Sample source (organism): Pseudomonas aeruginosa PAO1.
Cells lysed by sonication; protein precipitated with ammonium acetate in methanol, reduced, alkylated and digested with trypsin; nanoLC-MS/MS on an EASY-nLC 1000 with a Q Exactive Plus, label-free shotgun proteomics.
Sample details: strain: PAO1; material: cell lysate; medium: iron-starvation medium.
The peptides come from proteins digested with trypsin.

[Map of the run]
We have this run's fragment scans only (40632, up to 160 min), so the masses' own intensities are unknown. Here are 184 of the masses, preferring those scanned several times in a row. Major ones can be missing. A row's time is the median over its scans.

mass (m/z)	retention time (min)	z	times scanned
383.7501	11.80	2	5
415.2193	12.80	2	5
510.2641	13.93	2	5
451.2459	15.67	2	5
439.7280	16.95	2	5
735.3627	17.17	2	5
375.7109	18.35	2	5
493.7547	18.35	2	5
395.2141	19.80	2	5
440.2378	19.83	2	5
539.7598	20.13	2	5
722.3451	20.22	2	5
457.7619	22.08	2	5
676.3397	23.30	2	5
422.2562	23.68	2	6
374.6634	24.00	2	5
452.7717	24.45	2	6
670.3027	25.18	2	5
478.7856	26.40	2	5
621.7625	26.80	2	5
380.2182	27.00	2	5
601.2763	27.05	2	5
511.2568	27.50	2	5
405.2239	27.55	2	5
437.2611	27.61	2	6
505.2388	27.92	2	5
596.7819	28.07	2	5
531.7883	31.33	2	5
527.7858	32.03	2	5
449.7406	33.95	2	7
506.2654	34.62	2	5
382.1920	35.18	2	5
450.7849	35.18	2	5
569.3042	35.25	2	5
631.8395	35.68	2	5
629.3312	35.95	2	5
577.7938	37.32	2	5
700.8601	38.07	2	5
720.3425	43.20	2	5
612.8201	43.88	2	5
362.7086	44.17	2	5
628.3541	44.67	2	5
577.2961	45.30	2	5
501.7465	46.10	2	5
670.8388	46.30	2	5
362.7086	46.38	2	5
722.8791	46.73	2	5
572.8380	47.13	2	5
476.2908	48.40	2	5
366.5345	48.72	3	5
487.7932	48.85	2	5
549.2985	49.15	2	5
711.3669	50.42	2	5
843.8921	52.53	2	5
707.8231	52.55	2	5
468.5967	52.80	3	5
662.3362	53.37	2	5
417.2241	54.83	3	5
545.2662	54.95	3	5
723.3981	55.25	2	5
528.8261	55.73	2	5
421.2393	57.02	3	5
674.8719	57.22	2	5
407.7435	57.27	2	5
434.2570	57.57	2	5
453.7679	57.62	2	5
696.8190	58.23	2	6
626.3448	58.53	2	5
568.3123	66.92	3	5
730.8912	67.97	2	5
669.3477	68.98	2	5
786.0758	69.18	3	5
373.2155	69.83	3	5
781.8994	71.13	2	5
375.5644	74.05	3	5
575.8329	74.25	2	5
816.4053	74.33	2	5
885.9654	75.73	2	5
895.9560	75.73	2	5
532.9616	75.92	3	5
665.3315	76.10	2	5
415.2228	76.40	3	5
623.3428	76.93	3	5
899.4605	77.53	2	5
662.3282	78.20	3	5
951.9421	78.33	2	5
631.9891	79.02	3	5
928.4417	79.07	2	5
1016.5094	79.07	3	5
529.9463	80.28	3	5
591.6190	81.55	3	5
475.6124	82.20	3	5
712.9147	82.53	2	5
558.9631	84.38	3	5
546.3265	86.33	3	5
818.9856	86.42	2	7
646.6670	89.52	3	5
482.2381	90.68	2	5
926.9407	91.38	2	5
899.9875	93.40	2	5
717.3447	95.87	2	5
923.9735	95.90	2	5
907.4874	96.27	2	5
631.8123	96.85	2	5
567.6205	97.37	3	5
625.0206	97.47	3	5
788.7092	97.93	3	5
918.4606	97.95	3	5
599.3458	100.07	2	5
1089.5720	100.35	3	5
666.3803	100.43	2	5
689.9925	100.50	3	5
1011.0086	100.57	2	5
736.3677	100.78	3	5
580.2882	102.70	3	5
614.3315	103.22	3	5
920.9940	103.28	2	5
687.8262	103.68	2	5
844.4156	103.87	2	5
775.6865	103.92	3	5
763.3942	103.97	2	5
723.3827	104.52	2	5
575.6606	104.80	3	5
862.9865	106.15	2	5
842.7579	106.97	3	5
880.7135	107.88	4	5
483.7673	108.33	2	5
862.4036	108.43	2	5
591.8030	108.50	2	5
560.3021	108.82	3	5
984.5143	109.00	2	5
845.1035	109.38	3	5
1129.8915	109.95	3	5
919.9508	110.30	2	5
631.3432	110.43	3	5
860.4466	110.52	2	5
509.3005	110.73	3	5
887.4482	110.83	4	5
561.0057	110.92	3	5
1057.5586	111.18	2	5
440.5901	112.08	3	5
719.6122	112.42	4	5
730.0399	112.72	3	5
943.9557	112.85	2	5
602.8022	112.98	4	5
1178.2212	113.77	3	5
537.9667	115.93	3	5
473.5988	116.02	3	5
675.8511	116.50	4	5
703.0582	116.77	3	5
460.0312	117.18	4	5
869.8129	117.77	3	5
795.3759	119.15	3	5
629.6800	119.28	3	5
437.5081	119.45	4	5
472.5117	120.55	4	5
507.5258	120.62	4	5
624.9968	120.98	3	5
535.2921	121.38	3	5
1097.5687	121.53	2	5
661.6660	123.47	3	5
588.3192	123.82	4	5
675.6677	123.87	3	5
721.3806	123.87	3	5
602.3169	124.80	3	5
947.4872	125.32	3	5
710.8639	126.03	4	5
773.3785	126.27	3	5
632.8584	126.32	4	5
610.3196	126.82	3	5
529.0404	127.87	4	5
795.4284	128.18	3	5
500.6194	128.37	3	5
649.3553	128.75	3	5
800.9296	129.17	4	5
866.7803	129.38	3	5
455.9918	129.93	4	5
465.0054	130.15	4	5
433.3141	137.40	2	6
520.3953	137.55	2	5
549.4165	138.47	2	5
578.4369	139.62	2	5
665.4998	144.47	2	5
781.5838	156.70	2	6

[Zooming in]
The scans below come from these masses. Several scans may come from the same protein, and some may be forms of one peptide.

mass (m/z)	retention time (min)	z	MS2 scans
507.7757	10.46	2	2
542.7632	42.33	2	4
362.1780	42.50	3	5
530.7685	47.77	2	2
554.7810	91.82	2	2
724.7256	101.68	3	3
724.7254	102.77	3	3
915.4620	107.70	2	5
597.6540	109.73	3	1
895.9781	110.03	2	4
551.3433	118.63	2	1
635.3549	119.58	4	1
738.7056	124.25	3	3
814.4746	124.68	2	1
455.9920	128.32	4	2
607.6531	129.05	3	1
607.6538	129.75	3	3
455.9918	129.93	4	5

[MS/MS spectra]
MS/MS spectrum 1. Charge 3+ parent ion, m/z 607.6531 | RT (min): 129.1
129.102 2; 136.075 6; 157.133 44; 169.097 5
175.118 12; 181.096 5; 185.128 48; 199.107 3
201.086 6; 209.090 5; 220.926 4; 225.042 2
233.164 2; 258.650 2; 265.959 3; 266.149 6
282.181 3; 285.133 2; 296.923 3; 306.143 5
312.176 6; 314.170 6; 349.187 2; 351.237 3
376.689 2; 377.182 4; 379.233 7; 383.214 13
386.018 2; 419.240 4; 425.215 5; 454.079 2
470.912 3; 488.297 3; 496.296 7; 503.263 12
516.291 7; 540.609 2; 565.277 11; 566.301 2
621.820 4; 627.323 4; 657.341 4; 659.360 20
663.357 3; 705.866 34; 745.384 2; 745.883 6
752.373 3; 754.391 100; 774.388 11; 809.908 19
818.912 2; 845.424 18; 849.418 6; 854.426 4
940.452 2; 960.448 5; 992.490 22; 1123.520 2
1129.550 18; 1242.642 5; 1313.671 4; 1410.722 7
Match: LAEPPALHFADYLAHR - 99%
From: Pyochelin synthetase PchE (pchE, G3XCV2)
Peak assignments: 175.118 [y1], 312.176 [y2], 383.214 [y3], 496.296 [y4], 659.360 [y5], 774.388 [y6], 845.424 [y7], 992.490 [y8], 1129.550 [y9], 565.277 [y9^2], 1242.642 [y10], 621.820 [y10^2], 1313.671 [y11], 657.341 [y11^2], 1410.722 [y12], 705.866 [y12^2], 754.391 [y13^2], 503.263 [y13^3], 818.912 [y14^2], 854.426 [y15^2], 185.128 [b2], 314.170 [b3], 745.384 [y13-H2O^2], 745.883 [y13-NH3^2], 809.908 [y14-H2O^2], 157.133 [a2], 169.097 [internal PA], 201.086 [internal AE], 266.149 [internal PPA], 282.181 [internal PAL], 285.133 [internal HF], 379.233 [internal PPAL], 419.240 [internal PALH], 516.291 [internal PPALH], 663.357 [internal PPALHF], 136.075 [imm. Y]

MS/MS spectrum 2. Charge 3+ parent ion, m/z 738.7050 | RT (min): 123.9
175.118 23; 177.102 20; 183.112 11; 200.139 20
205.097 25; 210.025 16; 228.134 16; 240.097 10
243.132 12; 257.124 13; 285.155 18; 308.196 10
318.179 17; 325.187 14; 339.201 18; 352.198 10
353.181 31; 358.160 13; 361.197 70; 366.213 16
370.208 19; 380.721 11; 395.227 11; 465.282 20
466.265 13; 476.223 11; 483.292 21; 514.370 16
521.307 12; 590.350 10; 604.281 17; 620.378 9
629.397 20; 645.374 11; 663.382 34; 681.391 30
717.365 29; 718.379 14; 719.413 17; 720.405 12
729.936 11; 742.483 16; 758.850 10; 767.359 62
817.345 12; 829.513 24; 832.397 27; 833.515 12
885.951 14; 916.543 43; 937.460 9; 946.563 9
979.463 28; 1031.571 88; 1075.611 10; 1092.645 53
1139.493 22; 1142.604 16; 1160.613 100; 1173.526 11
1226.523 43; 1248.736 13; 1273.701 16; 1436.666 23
Match: QQILPTPPLSC(cam)FDLQDWR - 99%
From: Pyochelin synthetase PchE (pchE, G3XCV2)
Peak assignments: 175.118 [y1], 361.197 [y2], 476.223 [y3], 604.281 [y4], 717.365 [y5], 832.397 [y6], 979.463 [y7], 1139.493 [y8], 1226.523 [y9], 1436.666 [y11], 767.359 [y12^2], 257.124 [b2], 370.208 [b3], 483.292 [b4], 681.391 [b6], 1075.611 [b10], 758.850 [y12-NH3^2], 240.097 [b2-NH3], 352.198 [b3-H2O], 353.181 [b3-NH3], 465.282 [b4-H2O], 466.265 [b4-NH3], 663.382 [b6-H2O], 308.196 [internal PPL], 395.227 [internal PPLS]
Likely also present: QVGVPYIVVFLNK [z=2] - 228.134 [b2], 285.155 [b3], 521.307 [y4], 620.378 [y5], 1092.645 [y9], 1248.736 [y11]

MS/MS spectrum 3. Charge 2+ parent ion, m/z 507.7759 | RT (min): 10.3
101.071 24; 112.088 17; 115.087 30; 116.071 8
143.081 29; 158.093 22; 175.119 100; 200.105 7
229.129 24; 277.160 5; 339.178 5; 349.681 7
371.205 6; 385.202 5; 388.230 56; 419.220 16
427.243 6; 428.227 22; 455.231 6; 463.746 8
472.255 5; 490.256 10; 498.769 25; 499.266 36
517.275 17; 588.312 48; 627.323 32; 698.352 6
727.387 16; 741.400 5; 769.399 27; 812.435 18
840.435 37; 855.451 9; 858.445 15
Match: AAQRAEAAAR - 99%
From: Pyochelin synthetase PchE (pchE, G3XCV2)
Peak assignments: 175.119 [y1], 388.230 [y4], 517.275 [y5], 588.312 [y6], 472.255 [y9^2], 143.081 [b2], 427.243 [b4], 627.323 [b6], 698.352 [b7], 349.681 [b7^2], 769.399 [b8], 385.202 [b8^2], 840.435 [b9], 158.093 [y1-NH3], 229.129 [y2-NH3], 371.205 [y4-NH3], 727.387 [y7-NH3], 855.451 [y8-NH3], 428.227 [y8-NH3^2], 463.746 [y9-NH3^2], 115.087 [a2], 741.400 [a8], 812.435 [a9], 498.769 [precursor-H2O^2], 499.266 [precursor-NH3^2], 200.105 [internal AQ], 101.071 [imm. Q], 112.088 [imm. R-NH3]

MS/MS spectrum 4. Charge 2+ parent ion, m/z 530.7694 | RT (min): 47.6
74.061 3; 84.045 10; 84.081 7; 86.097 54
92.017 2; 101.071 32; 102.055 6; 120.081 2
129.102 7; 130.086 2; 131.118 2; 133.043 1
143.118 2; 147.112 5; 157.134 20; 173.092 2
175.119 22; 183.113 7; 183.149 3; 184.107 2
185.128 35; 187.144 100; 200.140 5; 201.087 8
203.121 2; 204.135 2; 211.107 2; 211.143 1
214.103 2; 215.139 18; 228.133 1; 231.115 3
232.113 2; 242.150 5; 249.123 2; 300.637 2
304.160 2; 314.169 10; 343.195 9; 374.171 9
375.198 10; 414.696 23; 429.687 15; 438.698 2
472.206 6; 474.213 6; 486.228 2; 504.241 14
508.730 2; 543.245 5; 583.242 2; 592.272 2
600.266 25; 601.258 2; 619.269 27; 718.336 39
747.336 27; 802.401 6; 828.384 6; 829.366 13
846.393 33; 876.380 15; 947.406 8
Match: TLQVDEAER - 99%
From: Pyochelin synthetase PchE (pchE, G3XCV2)
Peak assignments: 175.119 [y1], 304.160 [y2], 375.198 [y3], 504.241 [y4], 619.269 [y5], 718.336 [y6], 846.393 [y7], 215.139 [b2], 343.195 [b3], 486.228 [y4-H2O], 601.258 [y5-H2O], 828.384 [y7-H2O], 829.366 [y7-NH3], 414.696 [y7-H2O^2], 74.061 [a1], 187.144 [a2], 173.092 [internal EA-CO], 200.140 [internal QV-CO], 201.087 [internal EA], 228.133 [internal QV], 242.150 [internal LQ], 84.045 [imm. E-H2O], 86.097 [imm. L/I], 101.071 [imm. Q], 102.055 [imm. E]
Likely also present: LAEFGAC(cam)HR [z=2] - 185.128 [b2], 314.169 [b3], 472.206 [y3], 543.245 [y4], 600.266 [y5], 747.336 [y6], 876.380 [y7]

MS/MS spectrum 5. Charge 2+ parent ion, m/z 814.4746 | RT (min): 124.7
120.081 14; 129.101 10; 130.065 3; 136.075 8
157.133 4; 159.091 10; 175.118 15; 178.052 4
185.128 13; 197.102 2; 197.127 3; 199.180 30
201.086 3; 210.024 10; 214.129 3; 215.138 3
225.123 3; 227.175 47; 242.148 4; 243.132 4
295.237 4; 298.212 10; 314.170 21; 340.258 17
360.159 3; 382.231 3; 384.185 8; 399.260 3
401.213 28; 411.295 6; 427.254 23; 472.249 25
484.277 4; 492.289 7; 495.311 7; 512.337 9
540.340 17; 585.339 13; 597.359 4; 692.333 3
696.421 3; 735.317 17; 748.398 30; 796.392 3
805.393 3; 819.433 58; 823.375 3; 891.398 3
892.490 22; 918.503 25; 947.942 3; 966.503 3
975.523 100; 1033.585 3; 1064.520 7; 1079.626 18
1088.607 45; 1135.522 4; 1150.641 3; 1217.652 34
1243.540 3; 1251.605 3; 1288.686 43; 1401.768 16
Match: LLLAELGVAYLAPER - 99%
From: Pyochelin synthetase PchE (pchE, G3XCV2)
Peak assignments: 175.118 [y1], 401.213 [y3], 472.249 [y4], 585.339 [y5], 748.398 [y6], 819.433 [y7], 918.503 [y8], 975.523 [y9], 1088.607 [y10], 1217.652 [y11], 1288.686 [y12], 1401.768 [y13], 227.175 [b2], 340.258 [b3], 411.295 [b4], 540.340 [b5], 384.185 [y3-NH3], 199.180 [a2], 157.133 [internal LA-CO], 185.128 [internal LA], 201.086 [internal AE], 215.138 [internal EL-CO], 225.123 [internal EL-H2O], 243.132 [internal EL], 298.212 [internal LLA], 314.170 [internal LAE], 427.254 [internal LLAE], 136.075 [imm. Y]

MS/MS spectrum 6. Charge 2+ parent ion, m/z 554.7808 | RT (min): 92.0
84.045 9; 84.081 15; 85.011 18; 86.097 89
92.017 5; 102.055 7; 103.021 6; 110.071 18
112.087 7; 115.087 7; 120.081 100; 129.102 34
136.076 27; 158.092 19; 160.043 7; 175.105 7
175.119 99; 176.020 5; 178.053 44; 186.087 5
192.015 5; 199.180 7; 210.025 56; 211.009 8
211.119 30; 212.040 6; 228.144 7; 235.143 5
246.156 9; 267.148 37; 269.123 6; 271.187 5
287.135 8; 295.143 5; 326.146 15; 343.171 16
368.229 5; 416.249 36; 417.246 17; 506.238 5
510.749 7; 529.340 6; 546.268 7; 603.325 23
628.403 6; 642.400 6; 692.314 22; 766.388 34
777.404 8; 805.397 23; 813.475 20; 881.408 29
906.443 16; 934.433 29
Match: ARDYWLER - 99%
From: Pyochelin synthetase PchE (pchE, G3XCV2)
Peak assignments: 175.119 [y1], 417.246 [y3], 603.325 [y4], 766.388 [y5], 881.408 [y6], 228.144 [b2], 343.171 [b3], 506.238 [b4], 692.314 [b5], 805.397 [b6], 934.433 [b7], 158.092 [y1-NH3], 287.135 [y2-NH3], 510.749 [y7-NH3^2], 211.119 [b2-NH3], 326.146 [b3-NH3], 777.404 [a6], 906.443 [a7], 546.268 [precursor-NH3^2], 84.045 [imm. E-H2O], 86.097 [imm. L/I], 102.055 [imm. E], 112.087 [imm. R-NH3], 136.076 [imm. Y]

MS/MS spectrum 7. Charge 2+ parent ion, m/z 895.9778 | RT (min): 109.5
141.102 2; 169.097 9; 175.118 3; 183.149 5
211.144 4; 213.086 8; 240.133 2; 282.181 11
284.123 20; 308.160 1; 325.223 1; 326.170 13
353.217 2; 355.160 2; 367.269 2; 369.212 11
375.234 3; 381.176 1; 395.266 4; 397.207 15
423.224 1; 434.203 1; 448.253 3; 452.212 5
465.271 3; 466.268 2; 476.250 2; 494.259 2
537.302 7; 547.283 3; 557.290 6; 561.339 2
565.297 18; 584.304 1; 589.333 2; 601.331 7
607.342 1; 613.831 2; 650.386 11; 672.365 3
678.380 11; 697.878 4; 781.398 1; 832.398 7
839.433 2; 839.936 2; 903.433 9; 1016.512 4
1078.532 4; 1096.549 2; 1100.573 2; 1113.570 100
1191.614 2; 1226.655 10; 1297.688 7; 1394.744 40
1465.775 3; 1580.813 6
Match: LPDAPALPLAC(cam)APESIR - 99%
From: Pyochelin synthetase PchE (pchE, G3XCV2)
Peak assignments: 175.118 [y1], 375.234 [y3], 601.331 [y5], 672.365 [y6], 832.398 [y7], 903.433 [y8], 1016.512 [y9], 1113.570 [y10], 557.290 [y10^2], 1226.655 [y11], 613.831 [y11^2], 1297.688 [y12], 1394.744 [y13], 697.878 [y13^2], 1465.775 [y14], 1580.813 [y15], 839.433 [y16^2], 211.144 [b2], 326.170 [b3], 397.207 [b4], 494.259 [b5], 565.297 [b6], 678.380 [b7], 584.304 [y5-NH3], 1096.549 [y10-NH3], 308.160 [b3-H2O], 476.250 [b5-H2O], 547.283 [b6-H2O], 183.149 [a2], 369.212 [a4], 466.268 [a5], 537.302 [a6], 650.386 [a7], 141.102 [internal AP-CO], 169.097 [internal AP], 213.086 [internal PD], 240.133 [internal APA], 282.181 [internal PAL], 284.123 [internal PDA], 353.217 [internal APAL], 355.160 [internal DAPA], 381.176 [internal PDAP], 395.266 [internal ALPL], 452.212 [internal PDAPA], 839.936 [y16^2 M+1]

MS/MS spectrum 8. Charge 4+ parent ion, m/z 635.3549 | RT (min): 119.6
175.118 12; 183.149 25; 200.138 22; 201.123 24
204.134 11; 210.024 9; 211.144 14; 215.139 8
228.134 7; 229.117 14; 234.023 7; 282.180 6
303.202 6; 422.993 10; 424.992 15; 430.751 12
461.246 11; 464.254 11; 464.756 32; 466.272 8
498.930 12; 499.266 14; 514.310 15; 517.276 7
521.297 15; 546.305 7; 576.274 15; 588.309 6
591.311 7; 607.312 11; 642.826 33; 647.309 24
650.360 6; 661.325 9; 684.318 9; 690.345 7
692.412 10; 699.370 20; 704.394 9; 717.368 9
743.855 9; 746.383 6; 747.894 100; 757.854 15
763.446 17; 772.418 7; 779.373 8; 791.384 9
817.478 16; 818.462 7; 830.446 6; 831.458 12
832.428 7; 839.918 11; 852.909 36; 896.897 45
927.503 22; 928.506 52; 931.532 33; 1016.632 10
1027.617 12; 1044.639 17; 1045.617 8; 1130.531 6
Match: LPRLPDAPALPLAC(cam)APESIRQPR - 90%
From: Pyochelin synthetase PchE (pchE, G3XCV2)
Peak assignments: 175.118 [y1], 607.312 [y10^2], 642.826 [y11^2], 699.370 [y12^2], 747.894 [y13^2], 498.930 [y13^3], 211.144 [b2], 692.412 [b6], 763.446 [b7], 430.751 [b8^2], 931.532 [b9], 466.272 [b9^2], 818.462 [b16-H2O^2], 183.149 [a2], 282.180 [internal PAL], 650.360 [internal PRLPDA], 499.266 [y13^3 M+1]

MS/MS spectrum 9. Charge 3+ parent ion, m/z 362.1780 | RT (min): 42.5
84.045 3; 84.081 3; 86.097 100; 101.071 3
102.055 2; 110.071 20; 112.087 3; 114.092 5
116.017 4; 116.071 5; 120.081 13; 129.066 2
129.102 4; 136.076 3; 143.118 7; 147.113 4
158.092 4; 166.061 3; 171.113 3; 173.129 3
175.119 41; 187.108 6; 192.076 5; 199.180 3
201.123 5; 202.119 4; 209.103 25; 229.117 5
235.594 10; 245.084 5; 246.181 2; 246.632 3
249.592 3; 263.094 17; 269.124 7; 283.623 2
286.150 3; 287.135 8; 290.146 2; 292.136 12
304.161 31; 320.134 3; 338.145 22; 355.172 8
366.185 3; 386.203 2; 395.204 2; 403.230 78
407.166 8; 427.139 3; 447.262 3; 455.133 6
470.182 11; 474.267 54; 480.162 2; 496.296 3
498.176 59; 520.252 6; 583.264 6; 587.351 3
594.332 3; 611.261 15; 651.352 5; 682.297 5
Match: AHEC(cam)LAVER - 99%
From: Pyochelin synthetase PchE (pchE, G3XCV2)
Peak assignments: 175.119 [y1], 304.161 [y2], 403.230 [y3], 202.119 [y3^2], 474.267 [y4], 587.351 [y5], 209.103 [b2], 338.145 [b3], 498.176 [b4], 249.592 [b4^2], 611.261 [b5], 682.297 [b6], 158.092 [y1-NH3], 286.150 [y2-H2O], 287.135 [y2-NH3], 386.203 [y3-NH3], 320.134 [b3-H2O], 480.162 [b4-H2O], 470.182 [a4], 583.264 [a5], 143.118 [internal AV-CO], 171.113 [internal AV], 201.123 [internal VE-CO], 229.117 [internal VE], 427.139 [internal HEC(cam)], 84.045 [imm. E-H2O], 86.097 [imm. L/I], 102.055 [imm. E], 110.071 [imm. H], 112.087 [imm. R-NH3]

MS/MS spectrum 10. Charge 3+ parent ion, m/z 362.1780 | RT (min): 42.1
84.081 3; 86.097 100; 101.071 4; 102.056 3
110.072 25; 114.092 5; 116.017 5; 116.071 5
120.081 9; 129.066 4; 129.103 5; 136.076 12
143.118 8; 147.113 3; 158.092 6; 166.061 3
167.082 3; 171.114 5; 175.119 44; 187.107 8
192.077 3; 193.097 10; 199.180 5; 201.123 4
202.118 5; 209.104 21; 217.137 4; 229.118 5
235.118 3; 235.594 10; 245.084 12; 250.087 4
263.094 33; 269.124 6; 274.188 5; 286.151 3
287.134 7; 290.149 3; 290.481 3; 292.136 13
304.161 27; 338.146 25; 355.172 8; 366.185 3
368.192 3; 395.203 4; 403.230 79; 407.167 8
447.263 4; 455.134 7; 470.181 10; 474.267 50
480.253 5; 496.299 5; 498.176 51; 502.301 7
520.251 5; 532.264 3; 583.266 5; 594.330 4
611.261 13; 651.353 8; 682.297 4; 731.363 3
The same precursor as scan 9 and at about the same time. Shared peaks include that scan's b4, b5, b6, y1, y2, y3, y3^2 and y4.
Match: AHEC(cam)LAVER - 99%
From: Pyochelin synthetase PchE (pchE, G3XCV2)
Peak assignments: 175.119 [y1], 304.161 [y2], 403.230 [y3], 202.118 [y3^2], 474.267 [y4], 209.104 [b2], 338.146 [b3], 498.176 [b4], 611.261 [b5], 682.297 [b6], 158.092 [y1-NH3], 286.151 [y2-H2O], 287.134 [y2-NH3], 470.181 [a4], 583.266 [a5], 143.118 [internal AV-CO], 171.114 [internal AV], 201.123 [internal VE-CO], 229.118 [internal VE], 86.097 [imm. L/I], 102.056 [imm. E], 110.072 [imm. H]

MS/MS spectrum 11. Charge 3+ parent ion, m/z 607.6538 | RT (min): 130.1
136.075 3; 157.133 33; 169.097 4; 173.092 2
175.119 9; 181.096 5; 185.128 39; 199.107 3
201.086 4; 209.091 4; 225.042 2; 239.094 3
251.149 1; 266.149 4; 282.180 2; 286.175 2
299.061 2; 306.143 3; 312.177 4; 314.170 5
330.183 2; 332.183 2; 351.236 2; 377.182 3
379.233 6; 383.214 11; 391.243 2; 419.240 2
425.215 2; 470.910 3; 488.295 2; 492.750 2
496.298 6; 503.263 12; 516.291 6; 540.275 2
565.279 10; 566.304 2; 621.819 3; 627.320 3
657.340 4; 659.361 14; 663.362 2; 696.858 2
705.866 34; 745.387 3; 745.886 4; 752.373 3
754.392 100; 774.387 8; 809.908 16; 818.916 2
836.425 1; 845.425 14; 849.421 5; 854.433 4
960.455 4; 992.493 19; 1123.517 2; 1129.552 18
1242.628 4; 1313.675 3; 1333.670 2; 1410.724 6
The same precursor as scan 1. Shared peaks include scan 1's y11, y11^2, y12, y12^2, y13^2, y13^3, y14^2 and y15^2.
Match: LAEPPALHFADYLAHR - 99%
From: Pyochelin synthetase PchE (pchE, G3XCV2)
Peak assignments: 175.119 [y1], 312.177 [y2], 383.214 [y3], 496.298 [y4], 659.361 [y5], 330.183 [y5^2], 774.387 [y6], 845.425 [y7], 992.493 [y8], 1129.552 [y9], 565.279 [y9^2], 1242.628 [y10], 621.819 [y10^2], 1313.675 [y11], 657.340 [y11^2], 1410.724 [y12], 705.866 [y12^2], 754.392 [y13^2], 503.263 [y13^3], 818.916 [y14^2], 854.433 [y15^2], 185.128 [b2], 314.170 [b3], 696.858 [y12-H2O^2], 745.387 [y13-H2O^2], 809.908 [y14-H2O^2], 157.133 [a2], 286.175 [a3], 169.097 [internal PA], 173.092 [internal AE-CO], 201.086 [internal AE], 251.149 [internal LH], 266.149 [internal PPA], 282.180 [internal PAL], 379.233 [internal PPAL], 419.240 [internal PALH], 516.291 [internal PPALH], 566.304 [internal PALHF], 663.362 [internal PPALHF], 136.075 [imm. Y], 745.886 [y13-H2O^2 M+1]

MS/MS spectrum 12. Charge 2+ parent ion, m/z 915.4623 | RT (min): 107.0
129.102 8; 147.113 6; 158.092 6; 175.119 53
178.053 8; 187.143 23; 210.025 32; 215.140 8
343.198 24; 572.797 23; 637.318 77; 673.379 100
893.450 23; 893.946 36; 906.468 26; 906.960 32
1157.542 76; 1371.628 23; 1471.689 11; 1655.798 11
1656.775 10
Compared with scan 4, the neutral mass is about 769.39 Da heavier. Shared peaks include that scan's b2, b3 and y1.
Match: TLQVDEAERDWQALR - 99%
From: Pyochelin synthetase PchE (pchE, G3XCV2)
Peak assignments: 175.119 [y1], 673.379 [y5], 572.797 [y9^2], 637.318 [y10^2], 215.140 [b2], 343.198 [b3], 1157.542 [b10], 1471.689 [b12], 1655.798 [b14], 158.092 [y1-NH3], 1371.628 [y11-NH3], 187.143 [a2], 906.468 [precursor-H2O^2], 906.960 [precursor-NH3^2]

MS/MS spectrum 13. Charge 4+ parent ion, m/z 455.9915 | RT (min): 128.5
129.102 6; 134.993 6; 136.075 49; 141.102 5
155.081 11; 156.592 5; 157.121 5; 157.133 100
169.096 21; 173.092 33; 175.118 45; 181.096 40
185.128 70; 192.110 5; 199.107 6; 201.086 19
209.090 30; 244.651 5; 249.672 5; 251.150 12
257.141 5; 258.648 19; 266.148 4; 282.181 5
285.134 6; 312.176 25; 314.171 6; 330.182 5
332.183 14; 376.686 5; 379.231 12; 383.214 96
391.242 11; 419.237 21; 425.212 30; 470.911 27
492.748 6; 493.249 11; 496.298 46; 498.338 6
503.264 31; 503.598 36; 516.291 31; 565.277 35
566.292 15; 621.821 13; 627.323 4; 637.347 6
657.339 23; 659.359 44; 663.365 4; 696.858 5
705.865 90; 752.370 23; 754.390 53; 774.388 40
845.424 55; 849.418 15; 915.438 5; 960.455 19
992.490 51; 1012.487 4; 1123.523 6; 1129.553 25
The same neutral mass as scan 1, at another charge. The peaks in common include scan 1's y8, y9, y9^2, y10^2, y11^2, y12^2, y13^2 and y13^3.
Match: LAEPPALHFADYLAHR - 99%
From: Pyochelin synthetase PchE (pchE, G3XCV2)
Peak assignments: 175.118 [y1], 312.176 [y2], 156.592 [y2^2], 383.214 [y3], 192.110 [y3^2], 496.298 [y4], 659.359 [y5], 330.182 [y5^2], 774.388 [y6], 845.424 [y7], 992.490 [y8], 1129.553 [y9], 565.277 [y9^2], 621.821 [y10^2], 657.339 [y11^2], 705.865 [y12^2], 470.911 [y12^3], 754.390 [y13^2], 503.264 [y13^3], 185.128 [b2], 314.171 [b3], 696.858 [y12-H2O^2], 157.133 [a2], 141.102 [internal PA-CO], 169.096 [internal PA], 173.092 [internal AE-CO], 201.086 [internal AE], 251.150 [internal LH], 257.141 [internal HF-CO], 266.148 [internal PPA], 282.181 [internal PAL], 285.134 [internal HF], 379.231 [internal PPAL], 419.237 [internal PALH], 516.291 [internal PPALH], 637.347 [internal PALHFA], 136.075 [imm. Y], 503.598 [y13^3 M+1]

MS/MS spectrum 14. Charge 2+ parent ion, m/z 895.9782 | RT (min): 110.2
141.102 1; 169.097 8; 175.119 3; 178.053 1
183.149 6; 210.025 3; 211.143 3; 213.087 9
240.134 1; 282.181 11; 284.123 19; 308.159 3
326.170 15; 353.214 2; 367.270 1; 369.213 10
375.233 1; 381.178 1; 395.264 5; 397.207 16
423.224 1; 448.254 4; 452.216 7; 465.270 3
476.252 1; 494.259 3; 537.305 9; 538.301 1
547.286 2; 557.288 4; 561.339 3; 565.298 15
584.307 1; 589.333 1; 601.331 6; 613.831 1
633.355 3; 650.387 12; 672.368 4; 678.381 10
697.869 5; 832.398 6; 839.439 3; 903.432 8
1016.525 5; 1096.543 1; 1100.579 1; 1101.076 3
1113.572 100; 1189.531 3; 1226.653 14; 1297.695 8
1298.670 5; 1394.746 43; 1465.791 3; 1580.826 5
Same precursor as scan 7. The peaks in common include that scan's y11, y11^2, y12, y13, y13^2, y14, y15 and y16^2.
Match: LPDAPALPLAC(cam)APESIR - 99%
From: Pyochelin synthetase PchE (pchE, G3XCV2)
Peak assignments: 175.119 [y1], 375.233 [y3], 601.331 [y5], 672.368 [y6], 832.398 [y7], 903.432 [y8], 452.216 [y8^2], 1016.525 [y9], 1113.572 [y10], 557.288 [y10^2], 1226.653 [y11], 613.831 [y11^2], 1297.695 [y12], 1394.746 [y13], 697.869 [y13^2], 1465.791 [y14], 1580.826 [y15], 839.439 [y16^2], 211.143 [b2], 326.170 [b3], 397.207 [b4], 494.259 [b5], 565.298 [b6], 678.381 [b7], 584.307 [y5-NH3], 1096.543 [y10-NH3], 308.159 [b3-H2O], 476.252 [b5-H2O], 547.286 [b6-H2O], 183.149 [a2], 369.213 [a4], 537.305 [a6], 650.387 [a7], 141.102 [internal AP-CO], 169.097 [internal AP], 213.087 [internal PD], 240.134 [internal APA], 282.181 [internal PAL], 284.123 [internal PDA], 381.178 [internal PDAP], 395.264 [internal ALPL]

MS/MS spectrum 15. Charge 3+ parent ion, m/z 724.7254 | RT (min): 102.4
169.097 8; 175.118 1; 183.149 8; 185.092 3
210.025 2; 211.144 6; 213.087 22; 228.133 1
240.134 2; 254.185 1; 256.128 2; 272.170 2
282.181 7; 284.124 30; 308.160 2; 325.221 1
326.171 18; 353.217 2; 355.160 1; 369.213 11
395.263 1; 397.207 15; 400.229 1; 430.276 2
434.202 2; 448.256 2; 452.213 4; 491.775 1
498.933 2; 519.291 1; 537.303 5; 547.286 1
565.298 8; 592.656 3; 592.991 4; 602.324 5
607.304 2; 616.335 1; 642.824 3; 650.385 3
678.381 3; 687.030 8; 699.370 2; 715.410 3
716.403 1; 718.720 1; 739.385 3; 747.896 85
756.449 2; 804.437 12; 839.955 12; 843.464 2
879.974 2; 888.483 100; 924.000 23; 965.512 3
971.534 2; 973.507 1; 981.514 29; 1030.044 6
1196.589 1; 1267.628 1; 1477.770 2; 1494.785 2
Against scan 8, the neutral mass is about 366.24 Da lighter. Recurring here: that scan's b2, y1, y10^2, y11^2, y12^2 and y13^2. Moved by the same mass: scan 8's b6 to 326.171 (b3 here), b7 to 397.207 (b4 here), b9 to 565.298 (b6 here).
Match: LPDAPALPLAC(cam)APESIRQPR - 99%
From: Pyochelin synthetase PchE (pchE, G3XCV2)
Peak assignments: 175.118 [y1], 272.170 [y2], 400.229 [y3], 756.449 [y6], 491.775 [y8^2], 607.304 [y10^2], 642.824 [y11^2], 699.370 [y12^2], 1494.785 [y13], 747.896 [y13^2], 804.437 [y14^2], 839.955 [y15^2], 888.483 [y16^2], 924.000 [y17^2], 616.335 [y17^3], 981.514 [y18^2], 1030.044 [y19^2], 687.030 [y19^3], 211.144 [b2], 326.171 [b3], 397.207 [b4], 565.298 [b6], 678.381 [b7], 965.512 [y8-NH3], 1196.589 [y10-NH3], 1267.628 [y11-NH3], 739.385 [y13-NH3^2], 879.974 [y16-NH3^2], 308.160 [b3-H2O], 547.286 [b6-H2O], 183.149 [a2], 369.213 [a4], 537.303 [a6], 650.385 [a7], 718.720 [precursor-H2O^3], 169.097 [internal AP], 185.092 [internal PD-CO], 213.087 [internal PD], 240.134 [internal APA], 282.181 [internal PAL], 284.124 [internal PDA], 353.217 [internal APAL], 355.160 [internal DAPA], 395.263 [internal ALPL], 452.213 [internal PDAPA]

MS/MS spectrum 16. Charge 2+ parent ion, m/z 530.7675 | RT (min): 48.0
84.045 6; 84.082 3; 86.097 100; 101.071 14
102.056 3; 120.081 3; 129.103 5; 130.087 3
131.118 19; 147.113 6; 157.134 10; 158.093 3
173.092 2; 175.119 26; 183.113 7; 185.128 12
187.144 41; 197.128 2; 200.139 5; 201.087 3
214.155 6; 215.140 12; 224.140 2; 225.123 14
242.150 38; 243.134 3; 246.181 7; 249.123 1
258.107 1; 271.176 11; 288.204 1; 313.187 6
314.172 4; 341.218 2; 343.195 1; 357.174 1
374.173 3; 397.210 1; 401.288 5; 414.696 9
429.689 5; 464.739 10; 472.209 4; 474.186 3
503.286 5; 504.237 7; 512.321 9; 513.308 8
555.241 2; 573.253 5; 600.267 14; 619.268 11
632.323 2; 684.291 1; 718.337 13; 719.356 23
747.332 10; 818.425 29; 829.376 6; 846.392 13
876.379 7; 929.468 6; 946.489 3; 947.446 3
Same precursor as scan 4 and at about the same time. Shared peaks include that scan's b2, b3, y1, y4, y5, y6 and y7.
Match: TLQVDEAER - 99%
From: Pyochelin synthetase PchE (pchE, G3XCV2)
Peak assignments: 175.119 [y1], 504.237 [y4], 619.268 [y5], 718.337 [y6], 846.392 [y7], 215.140 [b2], 343.195 [b3], 158.093 [y1-NH3], 829.376 [y7-NH3], 414.696 [y7-H2O^2], 197.128 [b2-H2O], 187.144 [a2], 173.092 [internal EA-CO], 201.087 [internal EA], 84.045 [imm. E-H2O], 86.097 [imm. L/I], 101.071 [imm. Q], 102.056 [imm. E]
Likely also present: IQVSEQEVK [z=2] - 147.113 [y1], 242.150 [b2], 246.181 [y2], 341.218 [b3], 503.286 [y4], 632.323 [y5], 719.356 [y6], 818.425 [y7], 946.489 [y8]

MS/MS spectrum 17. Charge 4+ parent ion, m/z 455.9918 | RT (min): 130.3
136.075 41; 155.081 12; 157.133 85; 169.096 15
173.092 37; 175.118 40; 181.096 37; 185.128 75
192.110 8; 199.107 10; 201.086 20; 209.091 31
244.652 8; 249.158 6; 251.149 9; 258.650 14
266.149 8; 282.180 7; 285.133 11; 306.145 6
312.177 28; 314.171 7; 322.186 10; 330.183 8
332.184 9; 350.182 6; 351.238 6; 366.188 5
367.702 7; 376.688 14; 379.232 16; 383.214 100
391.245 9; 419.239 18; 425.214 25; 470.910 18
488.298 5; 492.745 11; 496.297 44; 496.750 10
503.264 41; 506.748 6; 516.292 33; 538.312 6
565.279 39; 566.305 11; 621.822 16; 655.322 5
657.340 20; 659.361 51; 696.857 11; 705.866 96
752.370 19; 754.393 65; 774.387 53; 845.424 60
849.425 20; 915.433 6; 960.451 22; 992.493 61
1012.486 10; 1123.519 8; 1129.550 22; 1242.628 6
The same neutral mass as scan 1, in a different charge state. Recurring here: scan 1's y9, y9^2, y10, y10^2, y11^2, y12^2, y13^2 and y13^3.
Match: LAEPPALHFADYLAHR - 99%
From: Pyochelin synthetase PchE (pchE, G3XCV2)
Peak assignments: 175.118 [y1], 312.177 [y2], 383.214 [y3], 192.110 [y3^2], 496.297 [y4], 659.361 [y5], 330.183 [y5^2], 774.387 [y6], 845.424 [y7], 992.493 [y8], 496.750 [y8^2], 1129.550 [y9], 565.279 [y9^2], 1242.628 [y10], 621.822 [y10^2], 657.340 [y11^2], 705.866 [y12^2], 470.910 [y12^3], 754.393 [y13^2], 503.264 [y13^3], 185.128 [b2], 314.171 [b3], 366.188 [y3-NH3], 696.857 [y12-H2O^2], 157.133 [a2], 169.096 [internal PA], 173.092 [internal AE-CO], 201.086 [internal AE], 251.149 [internal LH], 266.149 [internal PPA], 282.180 [internal PAL], 285.133 [internal HF], 322.186 [internal ALH], 379.232 [internal PPAL], 419.239 [internal PALH], 516.292 [internal PPALH], 566.305 [internal PALHF], 136.075 [imm. Y]

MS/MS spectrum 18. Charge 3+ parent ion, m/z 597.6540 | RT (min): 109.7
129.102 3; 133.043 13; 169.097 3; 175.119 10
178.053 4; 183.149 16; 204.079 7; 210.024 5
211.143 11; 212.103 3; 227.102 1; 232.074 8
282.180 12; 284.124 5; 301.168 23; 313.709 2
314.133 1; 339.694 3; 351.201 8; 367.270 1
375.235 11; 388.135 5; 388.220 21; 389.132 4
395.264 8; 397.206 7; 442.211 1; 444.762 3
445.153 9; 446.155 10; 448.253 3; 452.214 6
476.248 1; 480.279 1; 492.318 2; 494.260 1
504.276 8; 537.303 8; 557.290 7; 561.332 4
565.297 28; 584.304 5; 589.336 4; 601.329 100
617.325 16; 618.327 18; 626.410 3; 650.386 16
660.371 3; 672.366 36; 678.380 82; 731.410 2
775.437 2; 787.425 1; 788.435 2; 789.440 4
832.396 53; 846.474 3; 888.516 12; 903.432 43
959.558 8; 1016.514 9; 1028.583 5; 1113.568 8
Same neutral mass as scan 7, in a different charge state and at about the same time. Recurring here: that scan's y3, y5, y6, y7, y8, y9, y10 and y10^2.
Match: LPDAPALPLAC(cam)APESIR - 98%
From: Pyochelin synthetase PchE (pchE, G3XCV2)
Peak assignments: 175.119 [y1], 375.235 [y3], 504.276 [y4], 601.329 [y5], 301.168 [y5^2], 672.366 [y6], 832.396 [y7], 903.432 [y8], 1016.514 [y9], 1113.568 [y10], 557.290 [y10^2], 211.143 [b2], 397.206 [b4], 494.260 [b5], 565.297 [b6], 678.380 [b7], 775.437 [b8], 888.516 [b9], 959.558 [b10], 584.304 [y5-NH3], 476.248 [b5-H2O], 660.371 [b7-H2O], 183.149 [a2], 537.303 [a6], 650.386 [a7], 169.097 [internal AP], 204.079 [internal AC(cam)-CO], 227.102 [internal PE], 232.074 [internal AC(cam)], 282.180 [internal PAL], 284.124 [internal PDA], 314.133 [internal PES], 395.264 [internal ALPL], 442.211 [internal PLAC(cam)], 452.214 [internal PDAPA], 492.318 [internal PALPL], 133.043 [imm. C(cam)]

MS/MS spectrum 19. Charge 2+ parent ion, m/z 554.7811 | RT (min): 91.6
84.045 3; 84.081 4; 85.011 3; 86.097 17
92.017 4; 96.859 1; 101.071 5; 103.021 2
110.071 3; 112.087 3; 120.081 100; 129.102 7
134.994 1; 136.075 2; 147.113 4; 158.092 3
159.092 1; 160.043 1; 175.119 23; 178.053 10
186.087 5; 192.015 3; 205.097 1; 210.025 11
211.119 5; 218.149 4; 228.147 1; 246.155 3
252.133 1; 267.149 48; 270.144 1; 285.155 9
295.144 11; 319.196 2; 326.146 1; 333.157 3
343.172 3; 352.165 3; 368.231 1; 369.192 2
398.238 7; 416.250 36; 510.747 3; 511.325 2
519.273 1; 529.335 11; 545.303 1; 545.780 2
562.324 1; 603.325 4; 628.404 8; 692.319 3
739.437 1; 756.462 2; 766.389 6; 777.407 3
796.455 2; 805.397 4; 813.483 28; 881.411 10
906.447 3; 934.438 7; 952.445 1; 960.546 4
The same precursor as scan 6 and at about the same time. Shared peaks include that scan's b3, b5, b6, b7, y1, y4, y5 and y6.
Match: ARDYWLER - 99%
From: Pyochelin synthetase PchE (pchE, G3XCV2)
Peak assignments: 175.119 [y1], 603.325 [y4], 766.389 [y5], 881.411 [y6], 228.147 [b2], 343.172 [b3], 692.319 [b5], 805.397 [b6], 934.438 [b7], 158.092 [y1-NH3], 510.747 [y7-NH3^2], 211.119 [b2-NH3], 326.146 [b3-NH3], 777.407 [a6], 906.447 [a7], 545.780 [precursor-H2O^2], 84.045 [imm. E-H2O], 86.097 [imm. L/I], 112.087 [imm. R-NH3], 136.075 [imm. Y], 159.092 [imm. W]
Likely also present: FFGQVLPTAK [z=2] - 147.113 [y1], 218.149 [y2], 295.144 [b2], 319.196 [y3], 352.165 [b3], 416.250 [y4], 529.335 [y5], 628.404 [y6], 756.462 [y7], 813.483 [y8], 960.546 [y9]

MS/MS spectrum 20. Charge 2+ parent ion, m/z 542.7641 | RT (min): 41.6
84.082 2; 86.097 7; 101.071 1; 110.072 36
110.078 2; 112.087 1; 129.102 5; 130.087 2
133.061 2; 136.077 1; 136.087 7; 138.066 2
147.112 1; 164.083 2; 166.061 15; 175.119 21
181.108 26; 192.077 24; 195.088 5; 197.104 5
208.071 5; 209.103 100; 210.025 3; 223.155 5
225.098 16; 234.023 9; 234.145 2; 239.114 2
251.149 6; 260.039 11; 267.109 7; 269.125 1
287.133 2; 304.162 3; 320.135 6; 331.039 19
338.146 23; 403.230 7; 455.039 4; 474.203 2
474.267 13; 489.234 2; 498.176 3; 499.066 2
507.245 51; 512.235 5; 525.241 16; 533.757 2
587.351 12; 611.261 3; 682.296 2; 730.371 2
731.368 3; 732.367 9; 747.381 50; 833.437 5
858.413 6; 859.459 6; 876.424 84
Same neutral mass as scan 9, at another charge. The peaks in common include scan 9's b4, b5, b6, y1, y2, y3, y4 and y5.
Match: AHEC(cam)LAVER - 99%
From: Pyochelin synthetase PchE (pchE, G3XCV2)
Peak assignments: 175.119 [y1], 304.162 [y2], 403.230 [y3], 474.267 [y4], 587.351 [y5], 747.381 [y6], 876.424 [y7], 507.245 [y8^2], 209.103 [b2], 338.146 [b3], 498.176 [b4], 611.261 [b5], 682.296 [b6], 287.133 [y2-NH3], 858.413 [y7-H2O], 320.135 [b3-H2O], 181.108 [a2], 533.757 [precursor-H2O^2], 239.114 [internal HE-CO], 267.109 [internal HE], 474.203 [internal EC(cam)LA], 86.097 [imm. L/I], 110.072 [imm. H], 112.087 [imm. R-NH3]

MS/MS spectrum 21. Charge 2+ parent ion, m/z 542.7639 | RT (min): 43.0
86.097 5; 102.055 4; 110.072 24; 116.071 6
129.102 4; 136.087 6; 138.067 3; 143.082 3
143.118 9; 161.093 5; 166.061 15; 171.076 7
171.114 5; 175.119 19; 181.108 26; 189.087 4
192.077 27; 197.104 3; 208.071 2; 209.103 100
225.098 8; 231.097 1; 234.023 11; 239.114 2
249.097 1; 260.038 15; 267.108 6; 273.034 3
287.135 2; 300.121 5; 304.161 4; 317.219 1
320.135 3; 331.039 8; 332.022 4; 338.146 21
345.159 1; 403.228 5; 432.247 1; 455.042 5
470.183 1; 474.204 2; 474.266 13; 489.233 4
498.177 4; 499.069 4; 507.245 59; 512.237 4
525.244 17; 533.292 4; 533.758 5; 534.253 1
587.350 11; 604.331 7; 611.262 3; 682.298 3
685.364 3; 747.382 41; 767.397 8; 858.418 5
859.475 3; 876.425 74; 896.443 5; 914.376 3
Same precursor as scan 20. Recurring here: scan 20's y1, y2, y3, y4, y5, y6, y7 and y8^2.
Match: AHEC(cam)LAVER - 99%
From: Pyochelin synthetase PchE (pchE, G3XCV2)
Peak assignments: 175.119 [y1], 304.161 [y2], 403.228 [y3], 474.266 [y4], 587.350 [y5], 747.382 [y6], 876.425 [y7], 507.245 [y8^2], 209.103 [b2], 338.146 [b3], 498.177 [b4], 611.262 [b5], 682.298 [b6], 287.135 [y2-NH3], 858.418 [y7-H2O], 320.135 [b3-H2O], 181.108 [a2], 470.183 [a4], 533.758 [precursor-H2O^2], 534.253 [precursor-NH3^2], 143.118 [internal AV-CO], 171.114 [internal AV], 239.114 [internal HE-CO], 249.097 [internal HE-H2O], 267.108 [internal HE], 345.159 [internal C(cam)LA], 474.204 [internal EC(cam)LA], 86.097 [imm. L/I], 102.055 [imm. E], 110.072 [imm. H]

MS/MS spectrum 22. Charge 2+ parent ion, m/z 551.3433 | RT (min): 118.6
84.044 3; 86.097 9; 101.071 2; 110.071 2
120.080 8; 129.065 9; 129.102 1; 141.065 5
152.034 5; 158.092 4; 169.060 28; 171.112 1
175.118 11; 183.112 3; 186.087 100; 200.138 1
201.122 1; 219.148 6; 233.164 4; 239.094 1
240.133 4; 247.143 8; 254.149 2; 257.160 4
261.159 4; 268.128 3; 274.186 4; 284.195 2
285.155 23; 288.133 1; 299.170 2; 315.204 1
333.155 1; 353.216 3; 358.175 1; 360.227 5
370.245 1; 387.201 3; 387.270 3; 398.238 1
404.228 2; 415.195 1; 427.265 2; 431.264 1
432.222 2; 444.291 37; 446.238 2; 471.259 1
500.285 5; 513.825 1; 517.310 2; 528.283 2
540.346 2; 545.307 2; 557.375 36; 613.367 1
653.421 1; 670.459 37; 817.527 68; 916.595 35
Match: GQVFLLGLVR - 99%
From: Pyochelin synthetase PchE (pchE, G3XCV2)
Peak assignments: 175.118 [y1], 274.186 [y2], 387.270 [y3], 444.291 [y4], 557.375 [y5], 670.459 [y6], 817.527 [y7], 916.595 [y8], 186.087 [b2], 285.155 [b3], 432.222 [b4], 545.307 [b5], 370.245 [y3-NH3], 427.265 [y4-NH3], 540.346 [y5-NH3], 169.060 [b2-NH3], 268.128 [b3-NH3], 415.195 [b4-NH3], 528.283 [b5-NH3], 158.092 [a2], 257.160 [a3], 404.228 [a4], 517.310 [a5], 171.112 [internal LG], 219.148 [internal VF-CO], 233.164 [internal FL-CO], 247.143 [internal VF], 261.159 [internal FL], 284.195 [internal LLG], 360.227 [internal VFL], 431.264 [internal FLLG], 84.044 [imm. Q-NH3], 86.097 [imm. L/I], 101.071 [imm. Q], 120.080 [imm. F]

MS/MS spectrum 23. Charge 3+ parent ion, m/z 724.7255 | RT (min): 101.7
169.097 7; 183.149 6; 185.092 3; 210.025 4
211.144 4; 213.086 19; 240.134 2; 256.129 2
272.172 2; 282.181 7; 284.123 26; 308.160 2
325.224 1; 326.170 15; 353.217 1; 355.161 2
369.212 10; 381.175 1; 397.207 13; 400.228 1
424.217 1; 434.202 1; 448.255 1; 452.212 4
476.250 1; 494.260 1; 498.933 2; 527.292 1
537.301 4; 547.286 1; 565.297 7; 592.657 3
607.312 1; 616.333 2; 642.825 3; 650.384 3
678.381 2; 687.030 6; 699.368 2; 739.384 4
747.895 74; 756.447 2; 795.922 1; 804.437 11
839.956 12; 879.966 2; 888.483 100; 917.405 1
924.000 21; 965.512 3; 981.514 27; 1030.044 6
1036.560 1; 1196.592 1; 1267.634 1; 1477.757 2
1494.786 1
Same precursor as scan 15. The peaks in common include scan 15's y14^2, y15^2, y16^2, y17^2, y17^3, y18^2, y19^2 and y19^3.
Match: LPDAPALPLAC(cam)APESIRQPR - 99%
From: Pyochelin synthetase PchE (pchE, G3XCV2)
Peak assignments: 272.172 [y2], 400.228 [y3], 756.447 [y6], 527.292 [y9^2], 607.312 [y10^2], 642.825 [y11^2], 699.368 [y12^2], 1494.786 [y13], 747.895 [y13^2], 804.437 [y14^2], 839.956 [y15^2], 888.483 [y16^2], 924.000 [y17^2], 616.333 [y17^3], 981.514 [y18^2], 1030.044 [y19^2], 687.030 [y19^3], 211.144 [b2], 326.170 [b3], 397.207 [b4], 494.260 [b5], 565.297 [b6], 678.381 [b7], 965.512 [y8-NH3], 1036.560 [y9-NH3], 1196.592 [y10-NH3], 1477.757 [y13-NH3], 739.384 [y13-NH3^2], 795.922 [y14-NH3^2], 879.966 [y16-NH3^2], 308.160 [b3-H2O], 476.250 [b5-H2O], 547.286 [b6-H2O], 183.149 [a2], 369.212 [a4], 537.301 [a6], 650.384 [a7], 169.097 [internal AP], 185.092 [internal PD-CO], 213.086 [internal PD], 240.134 [internal APA], 282.181 [internal PAL], 284.123 [internal PDA], 353.217 [internal APAL], 355.161 [internal DAPA], 381.175 [internal PDAP], 452.212 [internal PDAPA]

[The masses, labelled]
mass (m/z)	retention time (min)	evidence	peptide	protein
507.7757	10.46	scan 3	AAQRAEAAAR	pchE
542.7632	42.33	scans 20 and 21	AHEC(cam)LAVER	pchE
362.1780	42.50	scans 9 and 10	AHEC(cam)LAVER	pchE
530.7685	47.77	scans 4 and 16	TLQVDEAER	pchE
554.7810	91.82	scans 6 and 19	ARDYWLER	pchE
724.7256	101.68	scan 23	LPDAPALPLAC(cam)APESIRQPR	pchE
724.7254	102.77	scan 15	LPDAPALPLAC(cam)APESIRQPR	pchE
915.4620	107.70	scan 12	TLQVDEAERDWQALR	pchE
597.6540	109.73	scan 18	LPDAPALPLAC(cam)APESIR	pchE
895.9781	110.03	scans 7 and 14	LPDAPALPLAC(cam)APESIR	pchE
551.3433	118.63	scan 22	GQVFLLGLVR	pchE
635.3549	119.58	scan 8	LPRLPDAPALPLAC(cam)APESIRQPR	pchE
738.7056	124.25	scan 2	QQILPTPPLSC(cam)FDLQDWR	pchE
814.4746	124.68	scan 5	LLLAELGVAYLAPER	pchE
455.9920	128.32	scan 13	LAEPPALHFADYLAHR	pchE
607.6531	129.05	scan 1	LAEPPALHFADYLAHR	pchE
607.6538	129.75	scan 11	LAEPPALHFADYLAHR	pchE
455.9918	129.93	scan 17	LAEPPALHFADYLAHR	pchE

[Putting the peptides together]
- Scans 1, 2, 3, 4, 5, 6, 7, 8, 9, 10, 11, 12, 13, 14, 15, 16, 17, 18, 19, 20, 21, 22 and 23: 12 peptides of Pyochelin synthetase PchE (pchE, G3XCV2). These scans cover residues 168-200, 204-222 and 246-317 of its 1438 residues.